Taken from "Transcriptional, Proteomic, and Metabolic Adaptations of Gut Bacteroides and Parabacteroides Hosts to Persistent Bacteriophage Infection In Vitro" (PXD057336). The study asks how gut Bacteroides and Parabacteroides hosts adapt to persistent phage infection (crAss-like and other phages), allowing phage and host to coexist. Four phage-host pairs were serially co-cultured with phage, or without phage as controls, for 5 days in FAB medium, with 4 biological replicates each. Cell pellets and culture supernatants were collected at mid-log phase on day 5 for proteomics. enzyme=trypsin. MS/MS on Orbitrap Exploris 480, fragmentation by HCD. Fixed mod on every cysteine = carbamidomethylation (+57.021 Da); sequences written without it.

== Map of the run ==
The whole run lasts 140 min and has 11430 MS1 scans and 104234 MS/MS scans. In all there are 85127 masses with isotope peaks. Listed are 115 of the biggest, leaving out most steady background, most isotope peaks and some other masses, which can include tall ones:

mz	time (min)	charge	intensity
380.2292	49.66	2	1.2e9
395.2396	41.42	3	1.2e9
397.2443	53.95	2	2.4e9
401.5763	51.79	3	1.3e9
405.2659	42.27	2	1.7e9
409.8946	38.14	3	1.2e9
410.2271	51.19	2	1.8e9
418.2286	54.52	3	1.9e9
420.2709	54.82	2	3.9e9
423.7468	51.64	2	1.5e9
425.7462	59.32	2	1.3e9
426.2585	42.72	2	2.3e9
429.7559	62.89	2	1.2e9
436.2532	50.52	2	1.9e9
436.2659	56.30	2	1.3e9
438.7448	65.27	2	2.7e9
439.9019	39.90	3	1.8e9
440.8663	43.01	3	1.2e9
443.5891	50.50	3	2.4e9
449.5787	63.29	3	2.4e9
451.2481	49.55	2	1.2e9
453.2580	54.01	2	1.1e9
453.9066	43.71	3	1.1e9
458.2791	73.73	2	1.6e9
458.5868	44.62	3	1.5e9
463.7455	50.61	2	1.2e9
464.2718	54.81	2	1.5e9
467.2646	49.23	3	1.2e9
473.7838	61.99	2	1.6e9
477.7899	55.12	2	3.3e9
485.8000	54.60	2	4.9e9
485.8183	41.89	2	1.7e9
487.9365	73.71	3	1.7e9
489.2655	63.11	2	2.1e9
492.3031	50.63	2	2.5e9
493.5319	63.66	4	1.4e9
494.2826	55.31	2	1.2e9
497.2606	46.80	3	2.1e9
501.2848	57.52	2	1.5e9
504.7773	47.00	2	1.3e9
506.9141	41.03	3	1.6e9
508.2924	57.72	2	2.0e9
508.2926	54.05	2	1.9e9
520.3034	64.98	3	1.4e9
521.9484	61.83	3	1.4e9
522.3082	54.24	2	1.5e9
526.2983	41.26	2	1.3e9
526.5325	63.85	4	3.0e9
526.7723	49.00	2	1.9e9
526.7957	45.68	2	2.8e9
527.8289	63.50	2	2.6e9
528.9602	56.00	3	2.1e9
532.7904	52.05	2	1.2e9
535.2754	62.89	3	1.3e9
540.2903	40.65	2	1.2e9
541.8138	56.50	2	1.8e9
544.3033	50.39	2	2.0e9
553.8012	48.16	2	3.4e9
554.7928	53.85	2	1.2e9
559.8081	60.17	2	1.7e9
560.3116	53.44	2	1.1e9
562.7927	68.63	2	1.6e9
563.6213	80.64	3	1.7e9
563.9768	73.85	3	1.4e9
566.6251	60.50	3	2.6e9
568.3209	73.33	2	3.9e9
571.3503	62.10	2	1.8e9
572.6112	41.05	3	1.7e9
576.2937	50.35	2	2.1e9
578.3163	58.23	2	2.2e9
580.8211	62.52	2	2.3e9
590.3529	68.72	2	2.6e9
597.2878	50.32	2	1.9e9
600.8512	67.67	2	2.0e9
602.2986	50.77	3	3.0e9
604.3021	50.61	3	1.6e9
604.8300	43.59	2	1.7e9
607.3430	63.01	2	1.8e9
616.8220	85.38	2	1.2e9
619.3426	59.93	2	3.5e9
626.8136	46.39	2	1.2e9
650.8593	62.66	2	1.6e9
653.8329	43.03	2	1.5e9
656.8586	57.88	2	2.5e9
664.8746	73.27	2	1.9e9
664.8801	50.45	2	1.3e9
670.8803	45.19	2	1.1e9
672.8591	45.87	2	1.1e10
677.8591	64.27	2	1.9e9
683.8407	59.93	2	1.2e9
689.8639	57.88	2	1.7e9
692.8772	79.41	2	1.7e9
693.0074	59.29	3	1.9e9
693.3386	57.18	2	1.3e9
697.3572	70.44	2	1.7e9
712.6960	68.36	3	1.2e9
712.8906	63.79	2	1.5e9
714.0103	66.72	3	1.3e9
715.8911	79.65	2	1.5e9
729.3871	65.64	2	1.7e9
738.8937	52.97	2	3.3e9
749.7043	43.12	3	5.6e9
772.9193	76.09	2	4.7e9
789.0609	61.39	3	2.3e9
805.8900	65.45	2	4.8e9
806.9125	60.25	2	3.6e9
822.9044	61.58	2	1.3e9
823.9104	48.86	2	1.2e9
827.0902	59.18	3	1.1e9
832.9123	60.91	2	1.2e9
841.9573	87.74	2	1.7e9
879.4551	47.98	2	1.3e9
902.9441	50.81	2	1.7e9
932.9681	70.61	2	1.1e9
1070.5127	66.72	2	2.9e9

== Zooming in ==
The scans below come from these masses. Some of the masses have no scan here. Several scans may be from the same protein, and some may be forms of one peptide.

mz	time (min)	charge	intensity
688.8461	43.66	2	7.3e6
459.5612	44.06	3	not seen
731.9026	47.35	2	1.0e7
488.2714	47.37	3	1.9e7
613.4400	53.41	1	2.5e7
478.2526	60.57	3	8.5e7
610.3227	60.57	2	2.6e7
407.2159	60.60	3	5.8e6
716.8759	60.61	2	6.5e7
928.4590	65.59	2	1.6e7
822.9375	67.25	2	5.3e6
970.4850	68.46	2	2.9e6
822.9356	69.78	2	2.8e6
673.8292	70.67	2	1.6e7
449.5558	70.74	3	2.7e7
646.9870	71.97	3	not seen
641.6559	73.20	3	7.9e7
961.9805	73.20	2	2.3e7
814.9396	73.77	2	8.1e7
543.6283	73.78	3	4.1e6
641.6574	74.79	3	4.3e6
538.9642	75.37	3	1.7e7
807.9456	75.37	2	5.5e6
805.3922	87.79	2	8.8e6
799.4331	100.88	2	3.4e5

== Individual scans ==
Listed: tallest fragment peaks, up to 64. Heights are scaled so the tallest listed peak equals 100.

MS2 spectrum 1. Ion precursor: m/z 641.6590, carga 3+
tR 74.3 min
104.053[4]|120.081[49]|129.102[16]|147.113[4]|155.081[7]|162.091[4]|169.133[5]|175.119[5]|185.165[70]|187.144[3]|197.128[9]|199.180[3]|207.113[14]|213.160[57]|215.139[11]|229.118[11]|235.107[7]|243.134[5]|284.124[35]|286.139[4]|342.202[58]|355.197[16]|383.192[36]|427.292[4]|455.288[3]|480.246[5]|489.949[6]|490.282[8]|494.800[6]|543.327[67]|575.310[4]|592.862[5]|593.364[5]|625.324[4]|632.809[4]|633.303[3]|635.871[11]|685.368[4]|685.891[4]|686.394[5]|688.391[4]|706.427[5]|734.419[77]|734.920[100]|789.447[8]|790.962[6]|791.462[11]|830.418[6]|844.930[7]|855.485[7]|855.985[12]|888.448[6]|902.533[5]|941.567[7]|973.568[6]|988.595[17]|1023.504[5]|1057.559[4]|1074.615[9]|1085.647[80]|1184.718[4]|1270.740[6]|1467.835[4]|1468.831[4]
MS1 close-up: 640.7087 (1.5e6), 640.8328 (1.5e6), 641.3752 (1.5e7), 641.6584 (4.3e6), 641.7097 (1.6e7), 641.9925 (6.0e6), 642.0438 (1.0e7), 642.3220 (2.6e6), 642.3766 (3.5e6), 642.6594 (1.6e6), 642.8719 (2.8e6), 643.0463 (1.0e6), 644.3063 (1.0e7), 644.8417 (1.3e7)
Best hit: FSGDMDPVTALTIDKGQK
ID confidence: good
Lower-ranked matches: n/a
Fragment annotation: 120.081 (imm. F), 129.102 (y1-H2O), 207.113 (a2), 635.871 (y12 2+), 1074.615 (y10), 789.447 (y7), 235.107 (b2), 844.930 (y16 2+), 888.448 (y17 2+), 1270.740 (y12), 973.568 (y9), 902.533 (y8), 147.113 (y1), 575.310 (y5), 104.053 (imm. M)

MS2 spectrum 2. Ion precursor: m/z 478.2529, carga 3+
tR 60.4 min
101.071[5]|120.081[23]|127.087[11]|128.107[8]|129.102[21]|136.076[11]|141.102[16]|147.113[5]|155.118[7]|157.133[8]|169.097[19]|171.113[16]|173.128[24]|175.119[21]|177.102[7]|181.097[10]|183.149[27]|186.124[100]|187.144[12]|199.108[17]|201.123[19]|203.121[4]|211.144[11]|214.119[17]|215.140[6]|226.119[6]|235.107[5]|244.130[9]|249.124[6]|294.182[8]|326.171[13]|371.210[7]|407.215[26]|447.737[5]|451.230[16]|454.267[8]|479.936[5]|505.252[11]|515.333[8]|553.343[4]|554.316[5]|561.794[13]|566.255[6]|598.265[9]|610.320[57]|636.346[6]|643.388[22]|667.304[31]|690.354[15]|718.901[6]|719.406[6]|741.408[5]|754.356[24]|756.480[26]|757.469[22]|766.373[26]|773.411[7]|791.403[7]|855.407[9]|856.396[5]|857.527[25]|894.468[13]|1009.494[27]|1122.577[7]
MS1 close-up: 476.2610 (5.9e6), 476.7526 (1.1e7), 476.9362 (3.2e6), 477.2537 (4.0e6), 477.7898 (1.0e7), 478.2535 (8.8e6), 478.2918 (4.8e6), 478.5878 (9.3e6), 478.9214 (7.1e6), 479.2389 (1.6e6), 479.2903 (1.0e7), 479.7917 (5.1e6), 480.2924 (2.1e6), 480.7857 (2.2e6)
Best hit: NVPLDKVTDFER
ID confidence: firm
Lower-ranked matches: n/a
Fragment annotation: 186.124 (a2), 610.320 (y10 2+), 667.304 (y5), 183.149 (internal-PL-CO), 1009.494 (y8), 766.373 (y6), 407.215 (y10 3+), 173.128 (internal-VT-CO), 120.081 (imm. F), 175.119 (y1), 201.123 (internal-VT), 214.119 (b2), 451.230 (y3), 561.794 (y9 2+), 326.171 (internal-PLD), 894.468 (y7), 211.144 (internal-PL), 505.252 (y8 2+), 244.130 (internal-DK), 454.267 (internal-PLDK), 1122.577 (y9), 226.119 (y3 2+), 566.255 (y4), 447.737 (y7 2+)

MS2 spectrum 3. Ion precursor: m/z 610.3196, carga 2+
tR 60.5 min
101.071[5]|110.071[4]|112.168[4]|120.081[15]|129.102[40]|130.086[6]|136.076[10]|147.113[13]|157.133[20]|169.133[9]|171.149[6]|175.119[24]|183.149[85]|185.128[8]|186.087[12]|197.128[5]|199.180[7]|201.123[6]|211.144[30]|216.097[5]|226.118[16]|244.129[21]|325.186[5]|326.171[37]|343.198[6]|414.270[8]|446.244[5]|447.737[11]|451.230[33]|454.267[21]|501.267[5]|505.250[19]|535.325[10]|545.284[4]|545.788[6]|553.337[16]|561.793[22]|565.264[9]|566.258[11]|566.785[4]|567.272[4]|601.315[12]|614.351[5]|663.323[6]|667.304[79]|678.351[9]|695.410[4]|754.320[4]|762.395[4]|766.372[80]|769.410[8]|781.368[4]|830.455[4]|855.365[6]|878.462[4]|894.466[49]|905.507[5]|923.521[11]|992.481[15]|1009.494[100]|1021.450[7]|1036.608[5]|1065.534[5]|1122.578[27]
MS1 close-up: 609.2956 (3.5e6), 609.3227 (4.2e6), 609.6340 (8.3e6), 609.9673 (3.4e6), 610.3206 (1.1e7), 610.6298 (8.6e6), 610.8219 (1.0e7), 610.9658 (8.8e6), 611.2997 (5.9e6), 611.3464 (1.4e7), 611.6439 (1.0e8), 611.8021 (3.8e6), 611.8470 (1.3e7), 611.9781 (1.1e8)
Compared with scan 2, the neutral mass is about 213.11 Da lighter. The two peak together, so the shorter may have broken off the longer in the ion source. Shared peaks include that scan's y5, y6, y7, y7 2+, y8, y8 2+, y9 and y9 2+.
Best hit: PLDKVTDFER
ID confidence: firm
Lower-ranked matches: n/a
Fragment annotation: 1009.494 (y8), 183.149 (a2), 766.372 (y6), 667.304 (y5), 894.466 (y7), 326.171 (b3), 451.230 (y3), 211.144 (b2), 1122.578 (y9), 175.119 (y1), 561.793 (y9 2+), 454.267 (b4), 244.129 (internal-DK), 505.250 (y8 2+), 553.337 (b5), 120.081 (imm. F), 601.315 (precursor-H2O 2+), 566.258 (y4), 447.737 (y7 2+), 535.325 (b5-H2O), 769.410 (b7), 201.123 (internal-VT), 343.198 (internal-DKV)

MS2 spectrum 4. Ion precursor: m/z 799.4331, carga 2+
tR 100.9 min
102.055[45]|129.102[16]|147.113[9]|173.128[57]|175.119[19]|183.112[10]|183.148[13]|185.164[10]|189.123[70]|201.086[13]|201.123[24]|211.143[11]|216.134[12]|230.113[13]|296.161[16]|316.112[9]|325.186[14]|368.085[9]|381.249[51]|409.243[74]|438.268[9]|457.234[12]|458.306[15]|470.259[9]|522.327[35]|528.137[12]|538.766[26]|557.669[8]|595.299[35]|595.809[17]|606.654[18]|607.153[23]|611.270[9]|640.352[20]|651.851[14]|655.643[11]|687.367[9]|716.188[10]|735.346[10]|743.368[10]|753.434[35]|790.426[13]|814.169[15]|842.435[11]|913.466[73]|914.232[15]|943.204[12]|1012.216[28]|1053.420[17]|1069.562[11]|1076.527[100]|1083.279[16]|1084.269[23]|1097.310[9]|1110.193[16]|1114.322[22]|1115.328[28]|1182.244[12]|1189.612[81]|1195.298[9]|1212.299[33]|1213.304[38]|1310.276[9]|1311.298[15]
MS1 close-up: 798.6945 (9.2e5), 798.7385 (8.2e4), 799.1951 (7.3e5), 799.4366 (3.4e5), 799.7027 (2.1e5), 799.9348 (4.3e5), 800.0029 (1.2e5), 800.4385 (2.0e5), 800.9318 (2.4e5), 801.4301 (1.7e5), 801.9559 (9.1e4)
Best hit: [-17.0265]-QIAILYCGTHGLLR
ID confidence: firm
Lower-ranked matches: n/a
Fragment annotation: 1076.527 (y9), 1189.612 (y10), 409.243 (b4), 913.466 (y8), 381.249 (a4), 753.434 (y7), 522.327 (b5), 538.766 (y9 2+), 175.119 (y1), 296.161 (b3), 458.306 (y4), 651.851 (y11 2+), 790.426 (precursor-H2O 2+), 457.234 (y8 2+), 687.367 (y12 2+)

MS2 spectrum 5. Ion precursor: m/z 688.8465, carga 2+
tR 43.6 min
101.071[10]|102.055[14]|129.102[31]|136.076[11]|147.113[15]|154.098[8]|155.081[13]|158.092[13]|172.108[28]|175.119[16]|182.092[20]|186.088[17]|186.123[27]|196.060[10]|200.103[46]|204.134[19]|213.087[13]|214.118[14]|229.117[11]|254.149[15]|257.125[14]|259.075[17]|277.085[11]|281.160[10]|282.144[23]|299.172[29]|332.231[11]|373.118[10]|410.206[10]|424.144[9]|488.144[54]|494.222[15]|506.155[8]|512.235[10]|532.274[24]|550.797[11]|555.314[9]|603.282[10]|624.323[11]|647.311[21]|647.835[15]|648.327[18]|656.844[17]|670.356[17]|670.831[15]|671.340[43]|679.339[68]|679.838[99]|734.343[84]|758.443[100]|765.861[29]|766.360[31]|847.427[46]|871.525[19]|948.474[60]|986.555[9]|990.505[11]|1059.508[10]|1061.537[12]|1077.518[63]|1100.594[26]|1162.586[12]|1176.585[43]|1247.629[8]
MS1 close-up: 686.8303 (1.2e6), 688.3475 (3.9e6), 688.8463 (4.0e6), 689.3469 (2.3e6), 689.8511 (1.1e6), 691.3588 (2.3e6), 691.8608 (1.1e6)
Best hit: EM[+15.9949]NDLPESLKGK
ID confidence: good
Lower-ranked matches: n/a
Fragment annotation: 758.443 (y7), 679.838 (precursor-H2O 2+), 488.144 (b4-H2O), 129.102 (y1-H2O), 186.123 (y2-H2O), 1100.594 (y10), 871.525 (y8), 204.134 (y2), 259.075 (b2-H2O), 656.844 (precursor-CH4SO 2+), 147.113 (y1), 102.055 (a1), 213.087 (b2-CH4SO), 277.085 (b2), 550.797 (y10 2+), 332.231 (y3), 624.323 (y11 2+), 373.118 (b3-H2O), 986.555 (y9), 555.314 (internal-PESLK), 1247.629 (y11), 506.155 (b4)
Another precursor seems to contribute: QAVETLSDANATR, 2+, precursor 688.34. Ions: 175.119 (y1), 200.103 (b2), 299.172 (b3), 647.311 (y6), 734.343 (y7), 847.427 (y8), 948.474 (y9), 1077.518 (y10), 1176.585 (y11)

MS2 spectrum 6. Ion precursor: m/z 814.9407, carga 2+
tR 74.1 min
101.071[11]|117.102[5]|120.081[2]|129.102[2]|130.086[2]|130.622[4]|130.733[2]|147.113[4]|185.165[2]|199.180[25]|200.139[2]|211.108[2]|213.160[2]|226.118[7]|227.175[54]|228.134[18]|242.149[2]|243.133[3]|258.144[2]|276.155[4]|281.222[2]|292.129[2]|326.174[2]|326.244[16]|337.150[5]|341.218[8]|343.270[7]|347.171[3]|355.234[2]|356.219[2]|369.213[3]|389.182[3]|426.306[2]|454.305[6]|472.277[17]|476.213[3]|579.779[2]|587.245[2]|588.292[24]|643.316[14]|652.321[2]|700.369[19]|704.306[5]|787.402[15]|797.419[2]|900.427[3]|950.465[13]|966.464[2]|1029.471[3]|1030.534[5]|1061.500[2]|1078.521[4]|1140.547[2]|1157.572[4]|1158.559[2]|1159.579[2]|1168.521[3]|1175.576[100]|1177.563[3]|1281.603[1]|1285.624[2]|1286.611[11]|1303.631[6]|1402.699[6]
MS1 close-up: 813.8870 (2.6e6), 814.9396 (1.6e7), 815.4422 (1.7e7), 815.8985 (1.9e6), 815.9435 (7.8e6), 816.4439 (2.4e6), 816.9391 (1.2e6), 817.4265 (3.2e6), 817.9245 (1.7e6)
Best hit: LLVQPQYSPMPVEK
ID confidence: firm
Lower-ranked matches: n/a
Fragment annotation: 1175.576 (y10), 227.175 (b2), 199.180 (a2), 588.292 (y10 2+), 700.369 (y6), 228.134 (internal-VQ), 472.277 (y4), 326.244 (b3), 787.402 (y7), 643.316 (y11-H2O 2+), 950.465 (y8), 1286.611 (y11-NH3), 101.071 (imm. Q), 341.218 (internal-LVQ), 226.118 (internal-QP), 454.305 (b4), 1303.631 (y11), 1402.699 (y12), 704.306 (internal-PQYSPM), 1078.521 (y9), 276.155 (y2), 1157.572 (y10-H2O), 147.113 (y1), 476.213 (internal-PQYS), 389.182 (internal-PQY), 213.160 (internal-LV), 258.144 (y2-H2O), 1285.624 (y11-H2O), 1061.500 (y9-NH3), 1158.559 (y10-NH3), 326.174 (internal-PVE), 129.102 (y1-H2O), 652.321 (y11 2+), 579.779 (y10-NH3 2+), 426.306 (a4), 130.086 (y1-NH3), 292.129 (internal-QY), 185.165 (internal-LV-CO), 200.139 (internal-VQ-CO)

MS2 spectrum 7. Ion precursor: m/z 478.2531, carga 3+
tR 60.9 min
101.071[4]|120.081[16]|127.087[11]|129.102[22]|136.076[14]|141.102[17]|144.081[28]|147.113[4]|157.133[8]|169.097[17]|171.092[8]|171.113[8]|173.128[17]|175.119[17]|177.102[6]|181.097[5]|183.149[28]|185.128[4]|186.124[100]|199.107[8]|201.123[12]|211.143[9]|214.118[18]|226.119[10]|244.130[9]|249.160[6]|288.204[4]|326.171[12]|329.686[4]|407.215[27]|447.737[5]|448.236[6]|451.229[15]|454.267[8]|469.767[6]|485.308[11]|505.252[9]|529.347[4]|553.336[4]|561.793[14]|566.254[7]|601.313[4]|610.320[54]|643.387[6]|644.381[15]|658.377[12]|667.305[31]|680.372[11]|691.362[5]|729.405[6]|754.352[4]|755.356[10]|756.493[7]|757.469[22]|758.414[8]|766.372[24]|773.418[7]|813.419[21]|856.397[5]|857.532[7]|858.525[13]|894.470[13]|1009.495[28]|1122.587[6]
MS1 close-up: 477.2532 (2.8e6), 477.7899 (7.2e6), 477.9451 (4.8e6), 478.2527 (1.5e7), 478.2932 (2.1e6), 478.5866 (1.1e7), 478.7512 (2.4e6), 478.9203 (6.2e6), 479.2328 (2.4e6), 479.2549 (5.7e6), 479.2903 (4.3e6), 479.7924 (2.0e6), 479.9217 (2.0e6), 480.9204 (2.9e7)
Same precursor as scan 2 and at about the same time. Shared peaks include scan 2's y7, y7 2+, y8, y8 2+, y9, y9 2+, y10 2+ and y10 3+.
Best hit: NVPLDKVTDFER
ID confidence: firm
Lower-ranked matches: n/a
Fragment annotation: 186.124 (a2), 610.320 (y10 2+), 667.305 (y5), 183.149 (internal-PL-CO), 1009.495 (y8), 407.215 (y10 3+), 766.372 (y6), 214.118 (b2), 175.119 (y1), 173.128 (internal-VT-CO), 120.081 (imm. F), 451.229 (y3), 561.793 (y9 2+), 894.470 (y7), 201.123 (internal-VT), 326.171 (internal-PLD), 226.119 (y3 2+), 244.130 (internal-DK), 211.143 (internal-PL), 505.252 (y8 2+), 454.267 (internal-PLDK), 566.254 (y4), 1122.587 (y9), 448.236 (y7 2+ iso1), 447.737 (y7 2+), 553.336 (internal-PLDKV), 601.313 (y10-H2O 2+)

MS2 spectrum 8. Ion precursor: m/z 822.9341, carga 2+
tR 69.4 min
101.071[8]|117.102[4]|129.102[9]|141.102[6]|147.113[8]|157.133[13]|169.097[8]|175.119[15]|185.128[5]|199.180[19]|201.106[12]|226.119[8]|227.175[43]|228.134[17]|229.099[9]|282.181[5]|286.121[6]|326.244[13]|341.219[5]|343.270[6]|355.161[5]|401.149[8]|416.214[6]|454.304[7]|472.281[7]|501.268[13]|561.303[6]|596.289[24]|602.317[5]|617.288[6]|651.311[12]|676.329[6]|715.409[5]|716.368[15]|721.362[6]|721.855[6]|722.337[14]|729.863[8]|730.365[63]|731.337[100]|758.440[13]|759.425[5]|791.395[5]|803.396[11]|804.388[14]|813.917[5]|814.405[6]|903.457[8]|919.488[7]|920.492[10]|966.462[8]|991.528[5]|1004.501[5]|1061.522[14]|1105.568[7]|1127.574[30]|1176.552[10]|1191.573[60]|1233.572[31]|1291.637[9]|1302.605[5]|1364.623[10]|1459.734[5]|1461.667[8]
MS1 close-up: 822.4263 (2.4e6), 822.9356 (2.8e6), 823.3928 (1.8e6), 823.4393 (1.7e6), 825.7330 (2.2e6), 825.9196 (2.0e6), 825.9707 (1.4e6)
Against scan 6, this peptide measures about 15.99 Da heavier. Shared peaks include scan 6's b2, b3, b4, y1 and y4. Moved by the same mass, divided by the ion's charge: that scan's y6 to 716.368, y7 to 803.396, y8 to 966.462, y10 to 1191.573, y10 2+ to 596.289.
Best hit: LLVQPQYSPM[+15.9949]PVEK
ID confidence: firm
Lower-ranked matches: n/a
Fragment annotation: 1191.573 (y10), 227.175 (b2), 1127.574 (y10-CH4SO), 596.289 (y10 2+), 199.180 (a2), 716.368 (y6), 326.244 (b3), 651.311 (y11-H2O 2+), 803.396 (y7), 129.102 (y1-H2O), 966.462 (y8), 147.113 (y1), 101.071 (imm. Q), 472.281 (y4), 454.304 (b4), 341.219 (internal-LVQ), 1302.605 (y11-NH3)
Another precursor seems to contribute: ALPAGENAGFLTPEGAK, 2+, precursor 821.92. Ions: 185.128 (b2), 282.181 (b3), 501.268 (y5), 602.317 (y6), 919.488 (y9)

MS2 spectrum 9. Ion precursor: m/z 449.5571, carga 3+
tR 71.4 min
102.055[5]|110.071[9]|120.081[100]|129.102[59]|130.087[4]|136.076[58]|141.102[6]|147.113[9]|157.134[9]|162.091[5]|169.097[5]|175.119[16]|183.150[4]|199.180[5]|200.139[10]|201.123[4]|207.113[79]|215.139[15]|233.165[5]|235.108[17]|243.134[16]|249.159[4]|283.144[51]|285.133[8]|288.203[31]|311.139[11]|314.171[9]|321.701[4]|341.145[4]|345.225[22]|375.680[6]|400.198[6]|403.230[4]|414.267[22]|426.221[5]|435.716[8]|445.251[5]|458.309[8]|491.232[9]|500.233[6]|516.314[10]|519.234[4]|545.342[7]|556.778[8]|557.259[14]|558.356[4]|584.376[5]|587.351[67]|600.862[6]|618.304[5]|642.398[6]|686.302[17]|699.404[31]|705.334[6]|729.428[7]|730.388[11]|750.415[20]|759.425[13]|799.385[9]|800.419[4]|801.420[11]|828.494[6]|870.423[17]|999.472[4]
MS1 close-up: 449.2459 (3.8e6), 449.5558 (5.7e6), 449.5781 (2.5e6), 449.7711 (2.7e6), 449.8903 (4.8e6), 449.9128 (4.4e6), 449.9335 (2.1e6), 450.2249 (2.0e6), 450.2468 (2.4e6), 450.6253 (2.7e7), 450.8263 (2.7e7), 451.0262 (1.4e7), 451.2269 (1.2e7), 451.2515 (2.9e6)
Best hit: SFLEALEMNHR
ID confidence: firm
Lower-ranked matches: n/a
Fragment annotation: 120.081 (imm. F), 207.113 (a2), 235.108 (b2), 686.302 (y5), 870.423 (y7), 175.119 (y1), 557.259 (y4), 491.232 (y8-H2O 2+), 314.171 (internal-LEA), 799.385 (y6), 110.071 (imm. H), 435.716 (y7 2+), 556.778 (y9 2+), 400.198 (y6 2+), 500.233 (y8 2+), 426.221 (y3), 102.055 (imm. E), 999.472 (y8)
Another precursor seems to contribute: AYFHVSPSIGIR, 3+, precursor 449.58. Ions: 288.203 (y2), 345.225 (y3), 458.309 (y4), 519.234 (b4), 545.342 (y5), 618.304 (b5), 705.334 (b6), 729.428 (y7), 828.494 (y8)

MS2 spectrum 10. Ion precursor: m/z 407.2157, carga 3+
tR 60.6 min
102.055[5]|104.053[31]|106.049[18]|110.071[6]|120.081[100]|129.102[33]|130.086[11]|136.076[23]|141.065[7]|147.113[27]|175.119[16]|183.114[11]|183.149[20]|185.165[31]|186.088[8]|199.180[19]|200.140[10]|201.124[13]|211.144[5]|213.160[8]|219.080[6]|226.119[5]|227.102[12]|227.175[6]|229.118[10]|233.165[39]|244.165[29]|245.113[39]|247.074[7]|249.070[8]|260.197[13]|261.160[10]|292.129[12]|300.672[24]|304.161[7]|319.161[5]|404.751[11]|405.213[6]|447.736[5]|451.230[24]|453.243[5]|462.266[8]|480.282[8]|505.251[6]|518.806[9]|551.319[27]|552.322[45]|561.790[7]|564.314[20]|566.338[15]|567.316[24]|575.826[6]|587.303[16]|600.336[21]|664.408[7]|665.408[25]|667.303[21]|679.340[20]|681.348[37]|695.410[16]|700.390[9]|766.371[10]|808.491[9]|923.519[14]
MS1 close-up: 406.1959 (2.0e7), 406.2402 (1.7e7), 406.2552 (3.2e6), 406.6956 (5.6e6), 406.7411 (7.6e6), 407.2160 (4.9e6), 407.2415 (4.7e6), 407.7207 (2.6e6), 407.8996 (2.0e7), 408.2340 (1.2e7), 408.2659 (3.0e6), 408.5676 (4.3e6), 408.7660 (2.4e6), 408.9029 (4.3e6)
The same neutral mass as scan 3, at another charge and at about the same time. Recurring here: that scan's b2, y1, y3, y5, y6, y7 2+, y8 2+ and y9 2+.
Best hit: PLDKVTDFER
ID confidence: firm
Lower-ranked matches: n/a
Fragment annotation: 120.081 (imm. F), 451.230 (y3), 667.303 (y5), 183.149 (a2), 175.119 (y1), 766.371 (y6), 304.161 (y2), 561.790 (y9 2+), 505.251 (y8 2+), 102.055 (imm. E), 211.144 (b2), 447.736 (y7 2+), 226.119 (y3 2+)

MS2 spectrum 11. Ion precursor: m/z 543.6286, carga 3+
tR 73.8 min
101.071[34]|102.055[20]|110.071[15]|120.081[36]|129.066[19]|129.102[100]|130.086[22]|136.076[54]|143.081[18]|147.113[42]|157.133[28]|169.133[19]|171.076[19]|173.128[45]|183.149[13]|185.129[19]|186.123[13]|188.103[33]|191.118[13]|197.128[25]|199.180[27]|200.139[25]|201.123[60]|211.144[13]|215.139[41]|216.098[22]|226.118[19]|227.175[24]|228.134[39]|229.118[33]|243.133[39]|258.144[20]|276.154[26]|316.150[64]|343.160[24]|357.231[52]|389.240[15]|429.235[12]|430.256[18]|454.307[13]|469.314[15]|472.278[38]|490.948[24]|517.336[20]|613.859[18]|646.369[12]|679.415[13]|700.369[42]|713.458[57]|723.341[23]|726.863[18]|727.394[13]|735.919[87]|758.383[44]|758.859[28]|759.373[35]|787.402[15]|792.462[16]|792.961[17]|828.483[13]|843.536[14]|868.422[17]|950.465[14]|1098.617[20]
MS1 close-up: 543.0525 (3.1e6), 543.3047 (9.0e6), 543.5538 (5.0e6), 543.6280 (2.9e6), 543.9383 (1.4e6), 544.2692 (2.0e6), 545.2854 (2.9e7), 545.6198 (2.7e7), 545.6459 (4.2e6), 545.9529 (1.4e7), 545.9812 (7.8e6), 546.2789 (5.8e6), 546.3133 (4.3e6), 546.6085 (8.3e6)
The same neutral mass as scan 6, at another charge and at about the same time. The peaks in common include that scan's b2, b4, y1, y2, y4, y6, y7 and y8.
Best hit: LLVQPQYSPMPVEK
ID confidence: firm
Lower-ranked matches: n/a
Fragment annotation: 129.102 (y1-H2O), 136.076 (imm. Y), 147.113 (y1), 700.369 (y6), 472.278 (y4), 101.071 (imm. Q), 199.180 (a2), 276.154 (y2), 227.175 (b2), 130.086 (y1-NH3), 258.144 (y2-H2O), 102.055 (imm. E), 787.402 (y7), 950.465 (y8), 679.415 (b6), 454.307 (b4)
Another precursor seems to contribute: NTQLEIPFKGNVDPVKLEK, 4+, precursor 543.05. Ions: 216.098 (b2), 389.240 (y3), 517.336 (y4), 713.458 (y6), 828.483 (y7), 1098.617 (y10)

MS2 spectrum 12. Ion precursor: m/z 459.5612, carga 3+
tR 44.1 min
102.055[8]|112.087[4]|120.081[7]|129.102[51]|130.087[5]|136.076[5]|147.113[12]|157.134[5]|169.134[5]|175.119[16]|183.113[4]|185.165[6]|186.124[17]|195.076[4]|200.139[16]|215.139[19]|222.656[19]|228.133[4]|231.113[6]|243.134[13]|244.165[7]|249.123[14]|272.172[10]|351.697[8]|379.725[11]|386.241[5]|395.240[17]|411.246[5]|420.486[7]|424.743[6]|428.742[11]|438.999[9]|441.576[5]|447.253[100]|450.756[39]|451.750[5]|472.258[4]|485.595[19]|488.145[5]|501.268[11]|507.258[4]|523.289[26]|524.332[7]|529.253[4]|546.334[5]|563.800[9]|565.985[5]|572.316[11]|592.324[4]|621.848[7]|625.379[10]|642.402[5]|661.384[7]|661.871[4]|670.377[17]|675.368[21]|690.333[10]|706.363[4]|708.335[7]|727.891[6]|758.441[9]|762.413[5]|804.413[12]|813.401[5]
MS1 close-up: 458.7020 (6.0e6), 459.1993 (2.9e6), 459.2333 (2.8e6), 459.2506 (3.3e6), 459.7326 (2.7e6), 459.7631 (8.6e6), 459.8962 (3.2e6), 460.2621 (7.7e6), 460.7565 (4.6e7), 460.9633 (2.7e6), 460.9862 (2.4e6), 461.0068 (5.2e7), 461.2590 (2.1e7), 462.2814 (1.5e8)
Best hit: EM[+15.9949]NDLPESLKGK
ID confidence: good
Lower-ranked matches: n/a
Fragment annotation: 129.102 (y1-H2O), 186.124 (y2-H2O), 147.113 (y1), 379.725 (y7 2+), 758.441 (y7), 102.055 (a1), 661.384 (y6), 488.145 (b4-H2O), 130.087 (y1-NH3)

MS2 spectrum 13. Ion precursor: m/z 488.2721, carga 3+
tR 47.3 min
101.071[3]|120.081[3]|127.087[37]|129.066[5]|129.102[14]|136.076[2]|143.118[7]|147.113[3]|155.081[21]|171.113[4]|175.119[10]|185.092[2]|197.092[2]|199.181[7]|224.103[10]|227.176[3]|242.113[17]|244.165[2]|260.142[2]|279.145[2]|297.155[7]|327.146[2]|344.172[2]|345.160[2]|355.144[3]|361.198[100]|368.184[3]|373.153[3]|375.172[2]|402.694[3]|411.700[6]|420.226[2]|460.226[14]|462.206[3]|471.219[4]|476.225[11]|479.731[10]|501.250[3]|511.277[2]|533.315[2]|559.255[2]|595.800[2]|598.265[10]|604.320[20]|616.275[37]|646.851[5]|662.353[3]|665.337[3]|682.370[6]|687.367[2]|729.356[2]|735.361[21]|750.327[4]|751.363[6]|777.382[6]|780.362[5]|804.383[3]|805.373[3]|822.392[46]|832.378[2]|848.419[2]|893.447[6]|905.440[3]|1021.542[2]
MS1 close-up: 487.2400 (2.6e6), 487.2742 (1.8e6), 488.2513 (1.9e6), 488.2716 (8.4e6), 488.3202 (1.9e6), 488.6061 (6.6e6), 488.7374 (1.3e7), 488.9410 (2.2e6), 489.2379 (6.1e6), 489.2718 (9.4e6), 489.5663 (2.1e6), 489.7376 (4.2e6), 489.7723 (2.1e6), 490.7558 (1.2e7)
Best hit: VAGTLKIDQAQYR
ID confidence: good
Lower-ranked matches: n/a
Fragment annotation: 175.119 (y1), 143.118 (a2), 682.370 (y12 2+), 893.447 (y7), 646.851 (y11 2+), 780.362 (y6), 171.113 (b2), 101.071 (imm. Q), 665.337 (y5), 511.277 (y8 2+), 1021.542 (y8), 136.076 (imm. Y)
Another precursor seems to contribute: AGADEICIK, 2+, precursor 488.74. Ions: 129.066 (b2), 147.113 (y1), 420.226 (y3), 533.315 (y4), 662.353 (y5), 777.382 (y6), 848.419 (y7), 905.440 (y8)

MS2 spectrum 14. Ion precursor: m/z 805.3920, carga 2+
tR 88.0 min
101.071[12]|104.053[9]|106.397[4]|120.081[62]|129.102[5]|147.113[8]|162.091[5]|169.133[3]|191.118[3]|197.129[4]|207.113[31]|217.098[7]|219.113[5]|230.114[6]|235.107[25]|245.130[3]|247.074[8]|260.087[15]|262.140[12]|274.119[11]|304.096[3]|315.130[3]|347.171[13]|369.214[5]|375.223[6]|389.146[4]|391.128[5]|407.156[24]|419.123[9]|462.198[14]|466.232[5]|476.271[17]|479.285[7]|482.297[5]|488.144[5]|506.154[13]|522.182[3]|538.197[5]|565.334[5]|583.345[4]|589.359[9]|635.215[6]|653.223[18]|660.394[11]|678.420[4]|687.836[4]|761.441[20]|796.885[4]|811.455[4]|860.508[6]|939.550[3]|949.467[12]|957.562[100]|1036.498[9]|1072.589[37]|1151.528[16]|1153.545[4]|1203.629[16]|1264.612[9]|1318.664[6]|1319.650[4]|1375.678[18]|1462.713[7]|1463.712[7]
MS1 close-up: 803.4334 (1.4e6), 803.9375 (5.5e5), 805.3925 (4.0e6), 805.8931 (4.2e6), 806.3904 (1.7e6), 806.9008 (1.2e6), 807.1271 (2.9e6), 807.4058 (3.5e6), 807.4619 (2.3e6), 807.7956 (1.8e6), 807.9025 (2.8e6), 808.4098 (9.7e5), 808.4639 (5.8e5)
Compared with scan 1, the neutral mass is about 313.19 Da lighter. Recurring here: scan 1's b2 and y1. Moved by the same mass: that scan's y7 to 476.271 (y4 here), y8 to 589.359 (y5 here), y9 to 660.394 (y6 here), y10 to 761.441 (y7 here), y12 to 957.562 (y9 here).
Best hit: FSGDMDPVTALTIDK
ID confidence: firm
Lower-ranked matches: n/a
Fragment annotation: 957.562 (y9), 120.081 (imm. F), 1072.589 (y10), 207.113 (a2), 235.107 (b2), 407.156 (b4), 761.441 (y7), 1375.678 (y13), 653.223 (b6), 476.271 (y4), 1203.629 (y11), 260.087 (internal-SGD), 262.140 (y2), 274.119 (b3-H2O), 660.394 (y6), 104.053 (imm. M), 589.359 (y5), 419.123 (internal-GDMD), 247.074 (internal-DM), 147.113 (y1), 479.285 (y9 2+), 1462.713 (y14), 217.098 (b2-H2O), 860.508 (y8), 375.223 (y3), 635.215 (b6-H2O), 1318.664 (y12), 482.297 (internal-PVTAL), 129.102 (y1-H2O), 538.197 (b5), 369.214 (internal-PVTA), 391.128 (internal-SGDM), 197.129 (internal-PV), 389.146 (b4-H2O), 583.345 (internal-PVTALT), 796.885 (precursor-NH3 2+), 939.550 (y9-H2O), 169.133 (internal-PV-CO), 304.096 (internal-GDM)
Another precursor seems to contribute: FAQIDSPESGIMTSK, 2+, precursor 805.89. Ions: 219.113 (b2), 347.171 (b3), 466.232 (y4), 949.467 (y9), 1036.498 (y10), 1151.528 (y11), 1264.612 (y12), 1463.712 (y14)

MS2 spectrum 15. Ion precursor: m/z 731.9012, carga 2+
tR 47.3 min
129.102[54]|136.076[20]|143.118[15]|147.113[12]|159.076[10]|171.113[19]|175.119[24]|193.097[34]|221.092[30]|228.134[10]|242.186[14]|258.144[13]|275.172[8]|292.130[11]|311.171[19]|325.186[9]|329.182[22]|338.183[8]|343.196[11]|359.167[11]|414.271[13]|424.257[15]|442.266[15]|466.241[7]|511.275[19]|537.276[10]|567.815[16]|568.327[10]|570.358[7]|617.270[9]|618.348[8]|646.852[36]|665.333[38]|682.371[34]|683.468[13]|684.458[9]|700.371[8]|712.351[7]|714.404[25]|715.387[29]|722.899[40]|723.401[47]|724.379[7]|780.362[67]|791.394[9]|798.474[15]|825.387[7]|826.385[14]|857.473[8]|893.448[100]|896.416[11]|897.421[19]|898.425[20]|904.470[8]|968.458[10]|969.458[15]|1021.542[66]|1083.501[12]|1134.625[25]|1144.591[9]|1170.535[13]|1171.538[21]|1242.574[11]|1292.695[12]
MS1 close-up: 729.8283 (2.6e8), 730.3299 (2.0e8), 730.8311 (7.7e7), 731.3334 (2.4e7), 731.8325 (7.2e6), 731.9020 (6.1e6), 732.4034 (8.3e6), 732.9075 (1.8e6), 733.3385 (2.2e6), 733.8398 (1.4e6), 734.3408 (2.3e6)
The same neutral mass as scan 13, at another charge and at about the same time. Shared peaks include that scan's y1, y5, y6, y7, y8, y8 2+, y11 2+ and y12 2+.
Best hit: VAGTLKIDQAQYR
ID confidence: firm
Lower-ranked matches: n/a
Fragment annotation: 893.448 (y7), 780.362 (y6), 1021.542 (y8), 723.401 (precursor-H2O 2+ iso1), 722.899 (precursor-H2O 2+), 665.333 (y5), 646.852 (y11 2+), 682.371 (y12 2+), 1134.625 (y9), 175.119 (y1), 329.182 (b4), 136.076 (imm. Y), 171.113 (b2), 511.275 (y8 2+), 311.171 (b4-H2O), 567.815 (y9 2+), 143.118 (a2), 424.257 (b5-H2O), 798.474 (b8), 442.266 (b5), 242.186 (internal-LK), 414.271 (a5), 1292.695 (y11), 343.196 (internal-AGTL), 292.130 (internal-QY), 159.076 (internal-GT), 228.134 (b3), 537.276 (y4), 338.183 (y2), 570.358 (b6), 466.241 (y3)

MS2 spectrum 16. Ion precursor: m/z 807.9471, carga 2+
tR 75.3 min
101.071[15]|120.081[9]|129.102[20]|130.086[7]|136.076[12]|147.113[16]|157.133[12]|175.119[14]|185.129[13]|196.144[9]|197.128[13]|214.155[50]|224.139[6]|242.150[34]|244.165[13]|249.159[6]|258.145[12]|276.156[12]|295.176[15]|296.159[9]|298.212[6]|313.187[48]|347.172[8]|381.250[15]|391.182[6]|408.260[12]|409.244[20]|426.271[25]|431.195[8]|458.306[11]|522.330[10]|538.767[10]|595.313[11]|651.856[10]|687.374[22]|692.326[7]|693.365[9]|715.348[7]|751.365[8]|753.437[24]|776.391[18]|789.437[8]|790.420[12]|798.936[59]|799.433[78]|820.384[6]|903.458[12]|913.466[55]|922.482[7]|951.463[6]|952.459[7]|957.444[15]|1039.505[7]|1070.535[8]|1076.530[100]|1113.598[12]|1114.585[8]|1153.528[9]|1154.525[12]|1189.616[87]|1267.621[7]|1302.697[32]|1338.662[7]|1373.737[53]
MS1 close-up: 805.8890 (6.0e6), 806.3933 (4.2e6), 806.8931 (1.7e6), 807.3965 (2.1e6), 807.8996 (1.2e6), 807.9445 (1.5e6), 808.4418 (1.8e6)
Relative to scan 4, the neutral mass is about 17.03 Da heavier. Recurring here: that scan's y4, y7, y8, y9, y9 2+, y10, y11 2+ and y12 2+. Shifted by that mass: that scan's b3 to 313.187, b4 to 426.271.
Best hit: QIAILYCGTHGLLR
ID confidence: good
Lower-ranked matches: n/a
Fragment annotation: 1076.530 (y9), 1189.616 (y10), 799.433 (precursor-NH3 2+), 798.936 (precursor-H2O 2+), 913.466 (y8), 1373.737 (y12), 214.155 (a2), 313.187 (b3), 242.150 (b2), 1302.697 (y11), 426.271 (b4), 753.437 (y7), 687.374 (y12 2+), 409.244 (b4-NH3), 101.071 (a1), 295.176 (b3-H2O), 175.119 (y1), 185.129 (internal-IA), 136.076 (imm. Y), 157.133 (internal-IA-CO), 408.260 (b4-H2O), 458.306 (y4), 595.313 (y10 2+), 522.330 (b5-NH3), 651.856 (y11 2+), 538.767 (y9 2+), 296.159 (b3-NH3), 298.212 (internal-IAI), 224.139 (b2-H2O)

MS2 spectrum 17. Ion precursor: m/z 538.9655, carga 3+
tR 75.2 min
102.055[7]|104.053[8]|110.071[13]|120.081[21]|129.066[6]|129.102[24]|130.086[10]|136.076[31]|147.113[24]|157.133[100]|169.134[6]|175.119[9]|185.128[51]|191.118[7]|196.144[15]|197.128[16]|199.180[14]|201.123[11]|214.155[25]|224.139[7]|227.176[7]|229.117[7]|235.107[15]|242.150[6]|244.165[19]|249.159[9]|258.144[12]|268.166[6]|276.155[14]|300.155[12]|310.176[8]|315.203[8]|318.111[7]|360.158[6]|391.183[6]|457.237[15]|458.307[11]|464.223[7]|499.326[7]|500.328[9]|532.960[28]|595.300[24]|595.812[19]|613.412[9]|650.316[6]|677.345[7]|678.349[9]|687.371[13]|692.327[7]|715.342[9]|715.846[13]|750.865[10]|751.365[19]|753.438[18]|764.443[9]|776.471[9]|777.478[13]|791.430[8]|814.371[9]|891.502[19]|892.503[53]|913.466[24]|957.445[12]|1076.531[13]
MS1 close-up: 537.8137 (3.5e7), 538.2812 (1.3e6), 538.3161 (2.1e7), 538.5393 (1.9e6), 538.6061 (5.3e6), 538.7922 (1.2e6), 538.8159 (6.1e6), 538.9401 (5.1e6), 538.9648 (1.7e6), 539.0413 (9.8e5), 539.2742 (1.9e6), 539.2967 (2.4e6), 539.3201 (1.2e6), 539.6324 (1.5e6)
The same neutral mass as scan 16, in a different charge state and at about the same time. The peaks in common include scan 16's b2, y1, y4, y7, y8, y9 and y12 2+.
Best hit: QIAILYCGTHGLLR
ID confidence: firm
Lower-ranked matches: n/a
Fragment annotation: 136.076 (imm. Y), 532.960 (precursor-H2O 3+), 214.155 (a2), 913.466 (y8), 753.438 (y7), 457.237 (y8 2+), 1076.531 (y9), 687.371 (y12 2+), 110.071 (imm. H), 458.307 (y4), 175.119 (y1), 224.139 (b2-H2O), 242.150 (b2)

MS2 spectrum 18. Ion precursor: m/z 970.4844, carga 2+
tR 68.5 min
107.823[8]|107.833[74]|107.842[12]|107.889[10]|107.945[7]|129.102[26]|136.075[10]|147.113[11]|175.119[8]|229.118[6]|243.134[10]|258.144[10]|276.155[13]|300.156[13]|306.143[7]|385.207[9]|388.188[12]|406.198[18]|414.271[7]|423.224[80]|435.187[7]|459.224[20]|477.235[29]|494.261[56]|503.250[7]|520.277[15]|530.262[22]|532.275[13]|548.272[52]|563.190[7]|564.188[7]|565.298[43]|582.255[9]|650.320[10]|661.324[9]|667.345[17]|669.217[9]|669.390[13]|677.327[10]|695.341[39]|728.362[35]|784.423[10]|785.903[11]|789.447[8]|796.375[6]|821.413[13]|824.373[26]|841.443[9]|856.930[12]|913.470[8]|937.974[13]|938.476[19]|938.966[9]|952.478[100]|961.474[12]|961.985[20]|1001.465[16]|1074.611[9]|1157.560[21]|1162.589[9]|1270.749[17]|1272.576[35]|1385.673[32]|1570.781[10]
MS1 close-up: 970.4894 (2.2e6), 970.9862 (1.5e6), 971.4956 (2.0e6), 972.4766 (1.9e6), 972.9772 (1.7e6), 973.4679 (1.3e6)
Best hit: FSGDM[+15.9949]DPVTALTIDKGQK picked at isotope +1
ID confidence: tentative
Lower-ranked matches: n/a
Fragment annotation: 129.102 (y1-H2O), 824.373 (b16-NH3 2+), 938.476 (precursor-CH4SO 2+ iso1), 1270.749 (y12), 937.974 (precursor-CH4SO 2+), 961.474 (precursor-NH3 2+), 147.113 (y1), 258.144 (y2-NH3), 669.217 (b6), 1074.611 (y10), 789.447 (y7)

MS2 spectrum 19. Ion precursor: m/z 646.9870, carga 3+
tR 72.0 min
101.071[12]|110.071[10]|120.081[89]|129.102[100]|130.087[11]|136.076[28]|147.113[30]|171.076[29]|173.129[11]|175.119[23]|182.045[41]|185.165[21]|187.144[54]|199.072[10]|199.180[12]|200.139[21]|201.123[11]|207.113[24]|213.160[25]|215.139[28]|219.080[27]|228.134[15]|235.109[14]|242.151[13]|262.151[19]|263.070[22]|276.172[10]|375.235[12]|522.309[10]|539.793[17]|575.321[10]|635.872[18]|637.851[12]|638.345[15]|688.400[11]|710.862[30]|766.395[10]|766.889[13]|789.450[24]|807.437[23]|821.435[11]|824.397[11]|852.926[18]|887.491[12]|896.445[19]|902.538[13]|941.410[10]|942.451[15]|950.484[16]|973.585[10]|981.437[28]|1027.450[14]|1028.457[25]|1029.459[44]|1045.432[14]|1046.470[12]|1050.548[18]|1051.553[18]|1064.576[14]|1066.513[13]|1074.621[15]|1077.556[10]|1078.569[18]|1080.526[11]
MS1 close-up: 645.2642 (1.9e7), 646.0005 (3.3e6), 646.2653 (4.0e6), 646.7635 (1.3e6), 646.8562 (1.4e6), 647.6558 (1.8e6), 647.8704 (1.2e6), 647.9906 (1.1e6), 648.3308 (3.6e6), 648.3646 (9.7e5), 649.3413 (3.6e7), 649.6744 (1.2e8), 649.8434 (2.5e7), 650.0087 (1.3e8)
Compared with scan 1, this peptide measures about 15.98 Da heavier. Shared peaks include that scan's b2, y1, y5, y7, y8, y9, y10 and y12 2+. Shifted by that mass, divided by the ion's charge: scan 1's y16 2+ to 852.926, y17 2+ to 896.445.
Best hit: FSGDM[+15.9949]DPVTALTIDKGQK
ID confidence: firm
Lower-ranked matches: n/a
Fragment annotation: 129.102 (y1-H2O), 120.081 (imm. F), 147.113 (y1), 789.450 (y7), 207.113 (a2), 896.445 (y17 2+), 635.872 (y12 2+), 852.926 (y16 2+), 1074.621 (y10), 235.109 (b2), 902.538 (y8), 101.071 (imm. Q), 824.397 (b16-NH3 2+), 688.400 (y6), 130.087 (y1-NH3), 973.585 (y9), 575.321 (y5)

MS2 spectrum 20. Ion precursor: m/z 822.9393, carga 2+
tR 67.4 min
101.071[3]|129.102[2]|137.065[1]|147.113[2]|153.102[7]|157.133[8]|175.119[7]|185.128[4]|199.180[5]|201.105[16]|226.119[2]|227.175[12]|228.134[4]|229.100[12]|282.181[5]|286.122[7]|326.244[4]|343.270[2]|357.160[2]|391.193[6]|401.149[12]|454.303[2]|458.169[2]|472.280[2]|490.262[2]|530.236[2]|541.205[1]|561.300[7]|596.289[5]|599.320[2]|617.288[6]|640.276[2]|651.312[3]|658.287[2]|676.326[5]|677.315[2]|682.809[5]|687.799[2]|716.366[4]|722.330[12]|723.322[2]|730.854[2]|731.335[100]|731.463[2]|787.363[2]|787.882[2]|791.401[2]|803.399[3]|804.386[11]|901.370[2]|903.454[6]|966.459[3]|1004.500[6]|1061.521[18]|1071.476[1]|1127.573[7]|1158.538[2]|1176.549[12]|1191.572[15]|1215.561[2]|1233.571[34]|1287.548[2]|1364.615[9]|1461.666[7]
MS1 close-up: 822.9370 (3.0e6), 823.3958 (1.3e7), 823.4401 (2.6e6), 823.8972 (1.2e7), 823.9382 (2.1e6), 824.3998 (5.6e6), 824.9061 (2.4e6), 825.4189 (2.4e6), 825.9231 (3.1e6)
The same precursor as scan 8, but 2 min earlier. The peaks in common include scan 8's b4, y1, y4, y6, y7, y8, y10 and y10 2+.
Best hit: LLVQPQYSPM[+15.9949]PVEK
ID confidence: good
Lower-ranked matches: n/a
Fragment annotation: 1191.572 (y10), 227.175 (b2), 1127.573 (y10-CH4SO), 199.180 (a2), 596.289 (y10 2+), 326.244 (b3), 716.366 (y6), 803.399 (y7), 651.312 (y11-H2O 2+), 966.459 (y8), 101.071 (imm. Q), 472.280 (y4), 129.102 (y1-H2O), 454.303 (b4), 147.113 (y1)

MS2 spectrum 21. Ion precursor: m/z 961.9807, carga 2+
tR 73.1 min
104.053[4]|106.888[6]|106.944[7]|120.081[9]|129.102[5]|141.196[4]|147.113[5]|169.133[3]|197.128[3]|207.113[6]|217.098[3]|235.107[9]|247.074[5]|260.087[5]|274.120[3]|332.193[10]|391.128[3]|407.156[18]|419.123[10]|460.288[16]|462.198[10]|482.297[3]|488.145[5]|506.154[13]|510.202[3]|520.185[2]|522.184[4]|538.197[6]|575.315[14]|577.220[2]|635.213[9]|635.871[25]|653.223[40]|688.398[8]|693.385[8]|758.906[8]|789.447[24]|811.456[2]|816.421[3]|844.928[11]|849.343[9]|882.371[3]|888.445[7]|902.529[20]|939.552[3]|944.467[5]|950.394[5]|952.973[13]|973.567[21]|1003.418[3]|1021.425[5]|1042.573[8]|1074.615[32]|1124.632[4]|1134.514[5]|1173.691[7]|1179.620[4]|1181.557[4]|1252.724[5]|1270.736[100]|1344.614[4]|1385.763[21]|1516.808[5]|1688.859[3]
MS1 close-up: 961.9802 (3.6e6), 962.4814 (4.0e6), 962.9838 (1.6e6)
The same neutral mass as scan 1, in a different charge state. The peaks in common include that scan's y7, y8, y9, y10, y12, y12 2+, y16 2+ and y17 2+.
Best hit: FSGDMDPVTALTIDKGQK
ID confidence: firm
Lower-ranked matches: n/a
Fragment annotation: 1270.736 (y12), 653.223 (b6), 1074.615 (y10), 635.871 (y12 2+), 789.447 (y7), 973.567 (y9), 1385.763 (y13), 902.529 (y8), 407.156 (b4), 460.288 (y4), 575.315 (y5), 952.973 (precursor-H2O 2+), 844.928 (y16 2+), 419.123 (internal-GDMD), 332.193 (y3), 235.107 (b2), 849.343 (b8), 120.081 (imm. F), 635.213 (b6-H2O), 758.906 (y14 2+), 688.398 (y6), 693.385 (y13 2+), 888.445 (y17 2+), 1173.691 (y11), 207.113 (a2), 538.197 (b5), 1021.425 (b10), 260.087 (internal-SGD), 1516.808 (y14), 1252.724 (y12-H2O), 1134.514 (b11), 950.394 (b9), 129.102 (y1-H2O), 247.074 (internal-DM), 147.113 (y1), 104.053 (imm. M), 274.120 (b3-H2O), 391.128 (internal-SGDM), 510.202 (a5), 169.133 (internal-PV-CO), 816.421 (y15 2+), 197.128 (internal-PV), 1003.418 (b10-H2O), 482.297 (internal-PVTAL), 1688.859 (y16), 217.098 (b2-H2O), 520.185 (b5-H2O)

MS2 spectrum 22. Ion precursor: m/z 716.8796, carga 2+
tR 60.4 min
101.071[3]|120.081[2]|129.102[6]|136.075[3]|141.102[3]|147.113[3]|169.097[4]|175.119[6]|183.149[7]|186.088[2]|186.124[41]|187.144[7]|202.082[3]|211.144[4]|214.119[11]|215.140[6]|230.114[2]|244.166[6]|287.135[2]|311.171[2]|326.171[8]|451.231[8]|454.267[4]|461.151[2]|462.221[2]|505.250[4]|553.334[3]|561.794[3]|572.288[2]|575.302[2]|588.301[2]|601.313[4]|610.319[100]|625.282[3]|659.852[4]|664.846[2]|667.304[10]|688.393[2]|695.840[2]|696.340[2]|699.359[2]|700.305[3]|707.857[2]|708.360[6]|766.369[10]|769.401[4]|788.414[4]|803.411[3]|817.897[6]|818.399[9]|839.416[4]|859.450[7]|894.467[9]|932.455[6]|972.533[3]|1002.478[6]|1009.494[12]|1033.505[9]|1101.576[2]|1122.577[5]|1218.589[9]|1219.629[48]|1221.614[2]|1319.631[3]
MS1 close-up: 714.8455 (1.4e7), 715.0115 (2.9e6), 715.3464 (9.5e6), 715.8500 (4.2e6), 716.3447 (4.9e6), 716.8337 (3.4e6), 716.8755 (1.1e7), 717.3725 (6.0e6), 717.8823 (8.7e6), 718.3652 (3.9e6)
The same neutral mass as scan 7, in a different charge state and at about the same time. The peaks in common include that scan's y5, y6, y7, y8, y8 2+, y9, y9 2+ and y10 2+.
Best hit: NVPLDKVTDFER
ID confidence: good
Lower-ranked matches: n/a
Fragment annotation: 610.319 (y10 2+), 1219.629 (y10), 186.124 (a2), 1009.494 (y8), 214.119 (b2), 667.304 (y5), 766.369 (y6), 894.467 (y7), 451.231 (y3), 326.171 (internal-PLD), 183.149 (internal-PL-CO), 175.119 (y1), 708.360 (precursor-NH3 2+), 1122.577 (y9), 454.267 (internal-PLDK), 211.144 (internal-PL), 601.313 (y10-H2O 2+), 505.250 (y8 2+), 659.852 (y11 2+), 561.794 (y9 2+), 553.334 (internal-PLDKV), 287.135 (y2-NH3), 311.171 (b3), 120.081 (imm. F)

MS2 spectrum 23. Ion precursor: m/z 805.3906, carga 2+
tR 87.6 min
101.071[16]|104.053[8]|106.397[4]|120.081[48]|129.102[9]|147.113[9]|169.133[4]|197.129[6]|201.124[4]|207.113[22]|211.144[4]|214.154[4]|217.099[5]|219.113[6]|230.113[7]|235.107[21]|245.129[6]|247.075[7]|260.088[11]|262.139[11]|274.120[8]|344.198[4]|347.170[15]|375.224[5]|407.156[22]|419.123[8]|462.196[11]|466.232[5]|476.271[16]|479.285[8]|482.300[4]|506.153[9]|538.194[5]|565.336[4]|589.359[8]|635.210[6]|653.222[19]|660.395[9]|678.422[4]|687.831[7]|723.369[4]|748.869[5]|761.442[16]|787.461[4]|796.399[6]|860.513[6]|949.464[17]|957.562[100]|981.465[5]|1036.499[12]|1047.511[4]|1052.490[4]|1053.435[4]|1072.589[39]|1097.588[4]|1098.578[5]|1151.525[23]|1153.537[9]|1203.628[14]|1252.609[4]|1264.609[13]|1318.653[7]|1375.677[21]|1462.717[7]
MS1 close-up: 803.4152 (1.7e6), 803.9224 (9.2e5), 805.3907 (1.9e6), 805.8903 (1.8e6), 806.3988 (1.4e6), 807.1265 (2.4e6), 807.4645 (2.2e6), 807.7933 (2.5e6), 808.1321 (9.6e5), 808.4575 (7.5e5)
Same precursor as scan 14 and at about the same time. The peaks in common include scan 14's y8, y9, y9 2+, y10, y11, y12, y13 and y14.
Best hit: FSGDMDPVTALTIDK
ID confidence: firm
Lower-ranked matches: n/a
Fragment annotation: 957.562 (y9), 120.081 (imm. F), 1072.589 (y10), 407.156 (b4), 207.113 (a2), 235.107 (b2), 1375.677 (y13), 653.222 (b6), 761.442 (y7), 476.271 (y4), 1203.628 (y11), 260.088 (internal-SGD), 262.139 (y2), 147.113 (y1), 129.102 (y1-H2O), 660.395 (y6), 104.053 (imm. M), 419.123 (internal-GDMD), 589.359 (y5), 479.285 (y9 2+), 274.120 (b3-H2O), 1318.653 (y12), 247.075 (internal-DM), 1462.717 (y14), 860.513 (y8), 197.129 (internal-PV), 635.210 (b6-H2O), 217.099 (b2-H2O), 375.224 (y3), 538.194 (b5), 169.133 (internal-PV-CO), 482.300 (internal-PVTAL), 201.124 (internal-VT)
Another precursor seems to contribute: FAQIDSPESGIMTSK, 2+, precursor 805.89. Ions: 219.113 (b2), 347.170 (b3), 466.232 (y4), 723.369 (y7), 949.464 (y9), 1036.499 (y10), 1151.525 (y11), 1264.609 (y12)

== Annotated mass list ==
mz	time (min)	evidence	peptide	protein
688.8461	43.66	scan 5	EM[+15.9949]NDLPESLKGK	atpA
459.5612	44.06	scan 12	EM[+15.9949]NDLPESLKGK	atpA
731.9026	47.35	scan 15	VAGTLKIDQAQYR	atpA
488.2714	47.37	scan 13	VAGTLKIDQAQYR	atpA
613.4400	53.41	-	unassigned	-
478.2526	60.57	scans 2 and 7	NVPLDKVTDFER	atpA
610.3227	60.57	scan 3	PLDKVTDFER	atpA
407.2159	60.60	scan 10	PLDKVTDFER	atpA
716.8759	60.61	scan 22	NVPLDKVTDFER	atpA
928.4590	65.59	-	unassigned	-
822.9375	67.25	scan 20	LLVQPQYSPM[+15.9949]PVEK	atpA
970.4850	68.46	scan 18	FSGDM[+15.9949]DPVTALTIDKGQK picked at isotope +1 (only a guess)	atpA, if the peptide is right
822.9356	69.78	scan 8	LLVQPQYSPM[+15.9949]PVEK	atpA
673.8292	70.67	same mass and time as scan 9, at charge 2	SFLEALEMNHR	atpA
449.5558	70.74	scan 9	SFLEALEMNHR	atpA
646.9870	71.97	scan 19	FSGDM[+15.9949]DPVTALTIDKGQK	atpA
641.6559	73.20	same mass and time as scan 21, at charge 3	FSGDMDPVTALTIDKGQK	atpA
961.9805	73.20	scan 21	FSGDMDPVTALTIDKGQK	atpA
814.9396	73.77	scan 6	LLVQPQYSPMPVEK	atpA
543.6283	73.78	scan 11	LLVQPQYSPMPVEK	atpA
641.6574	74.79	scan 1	FSGDMDPVTALTIDKGQK	atpA
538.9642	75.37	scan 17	QIAILYCGTHGLLR	atpA
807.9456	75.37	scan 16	QIAILYCGTHGLLR	atpA
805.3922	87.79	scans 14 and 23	FSGDMDPVTALTIDK	atpA
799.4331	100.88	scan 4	[-17.0265]-QIAILYCGTHGLLR	atpA

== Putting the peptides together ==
- Scans 1, 2, 3, 4, 5, 6, 7, 8, 9, 10, 11, 12, 13, 14, 15, 16, 17, 19, 20, 21, 22 and 23: 9 peptides of ATP synthase subunit alpha (atpA, A0A6N2U709, Bacteroides intestinalis). These scans cover residues 321-332, 404-416, 424-441 and 445-495 of its 528 residues. Scan 18 may belong here too.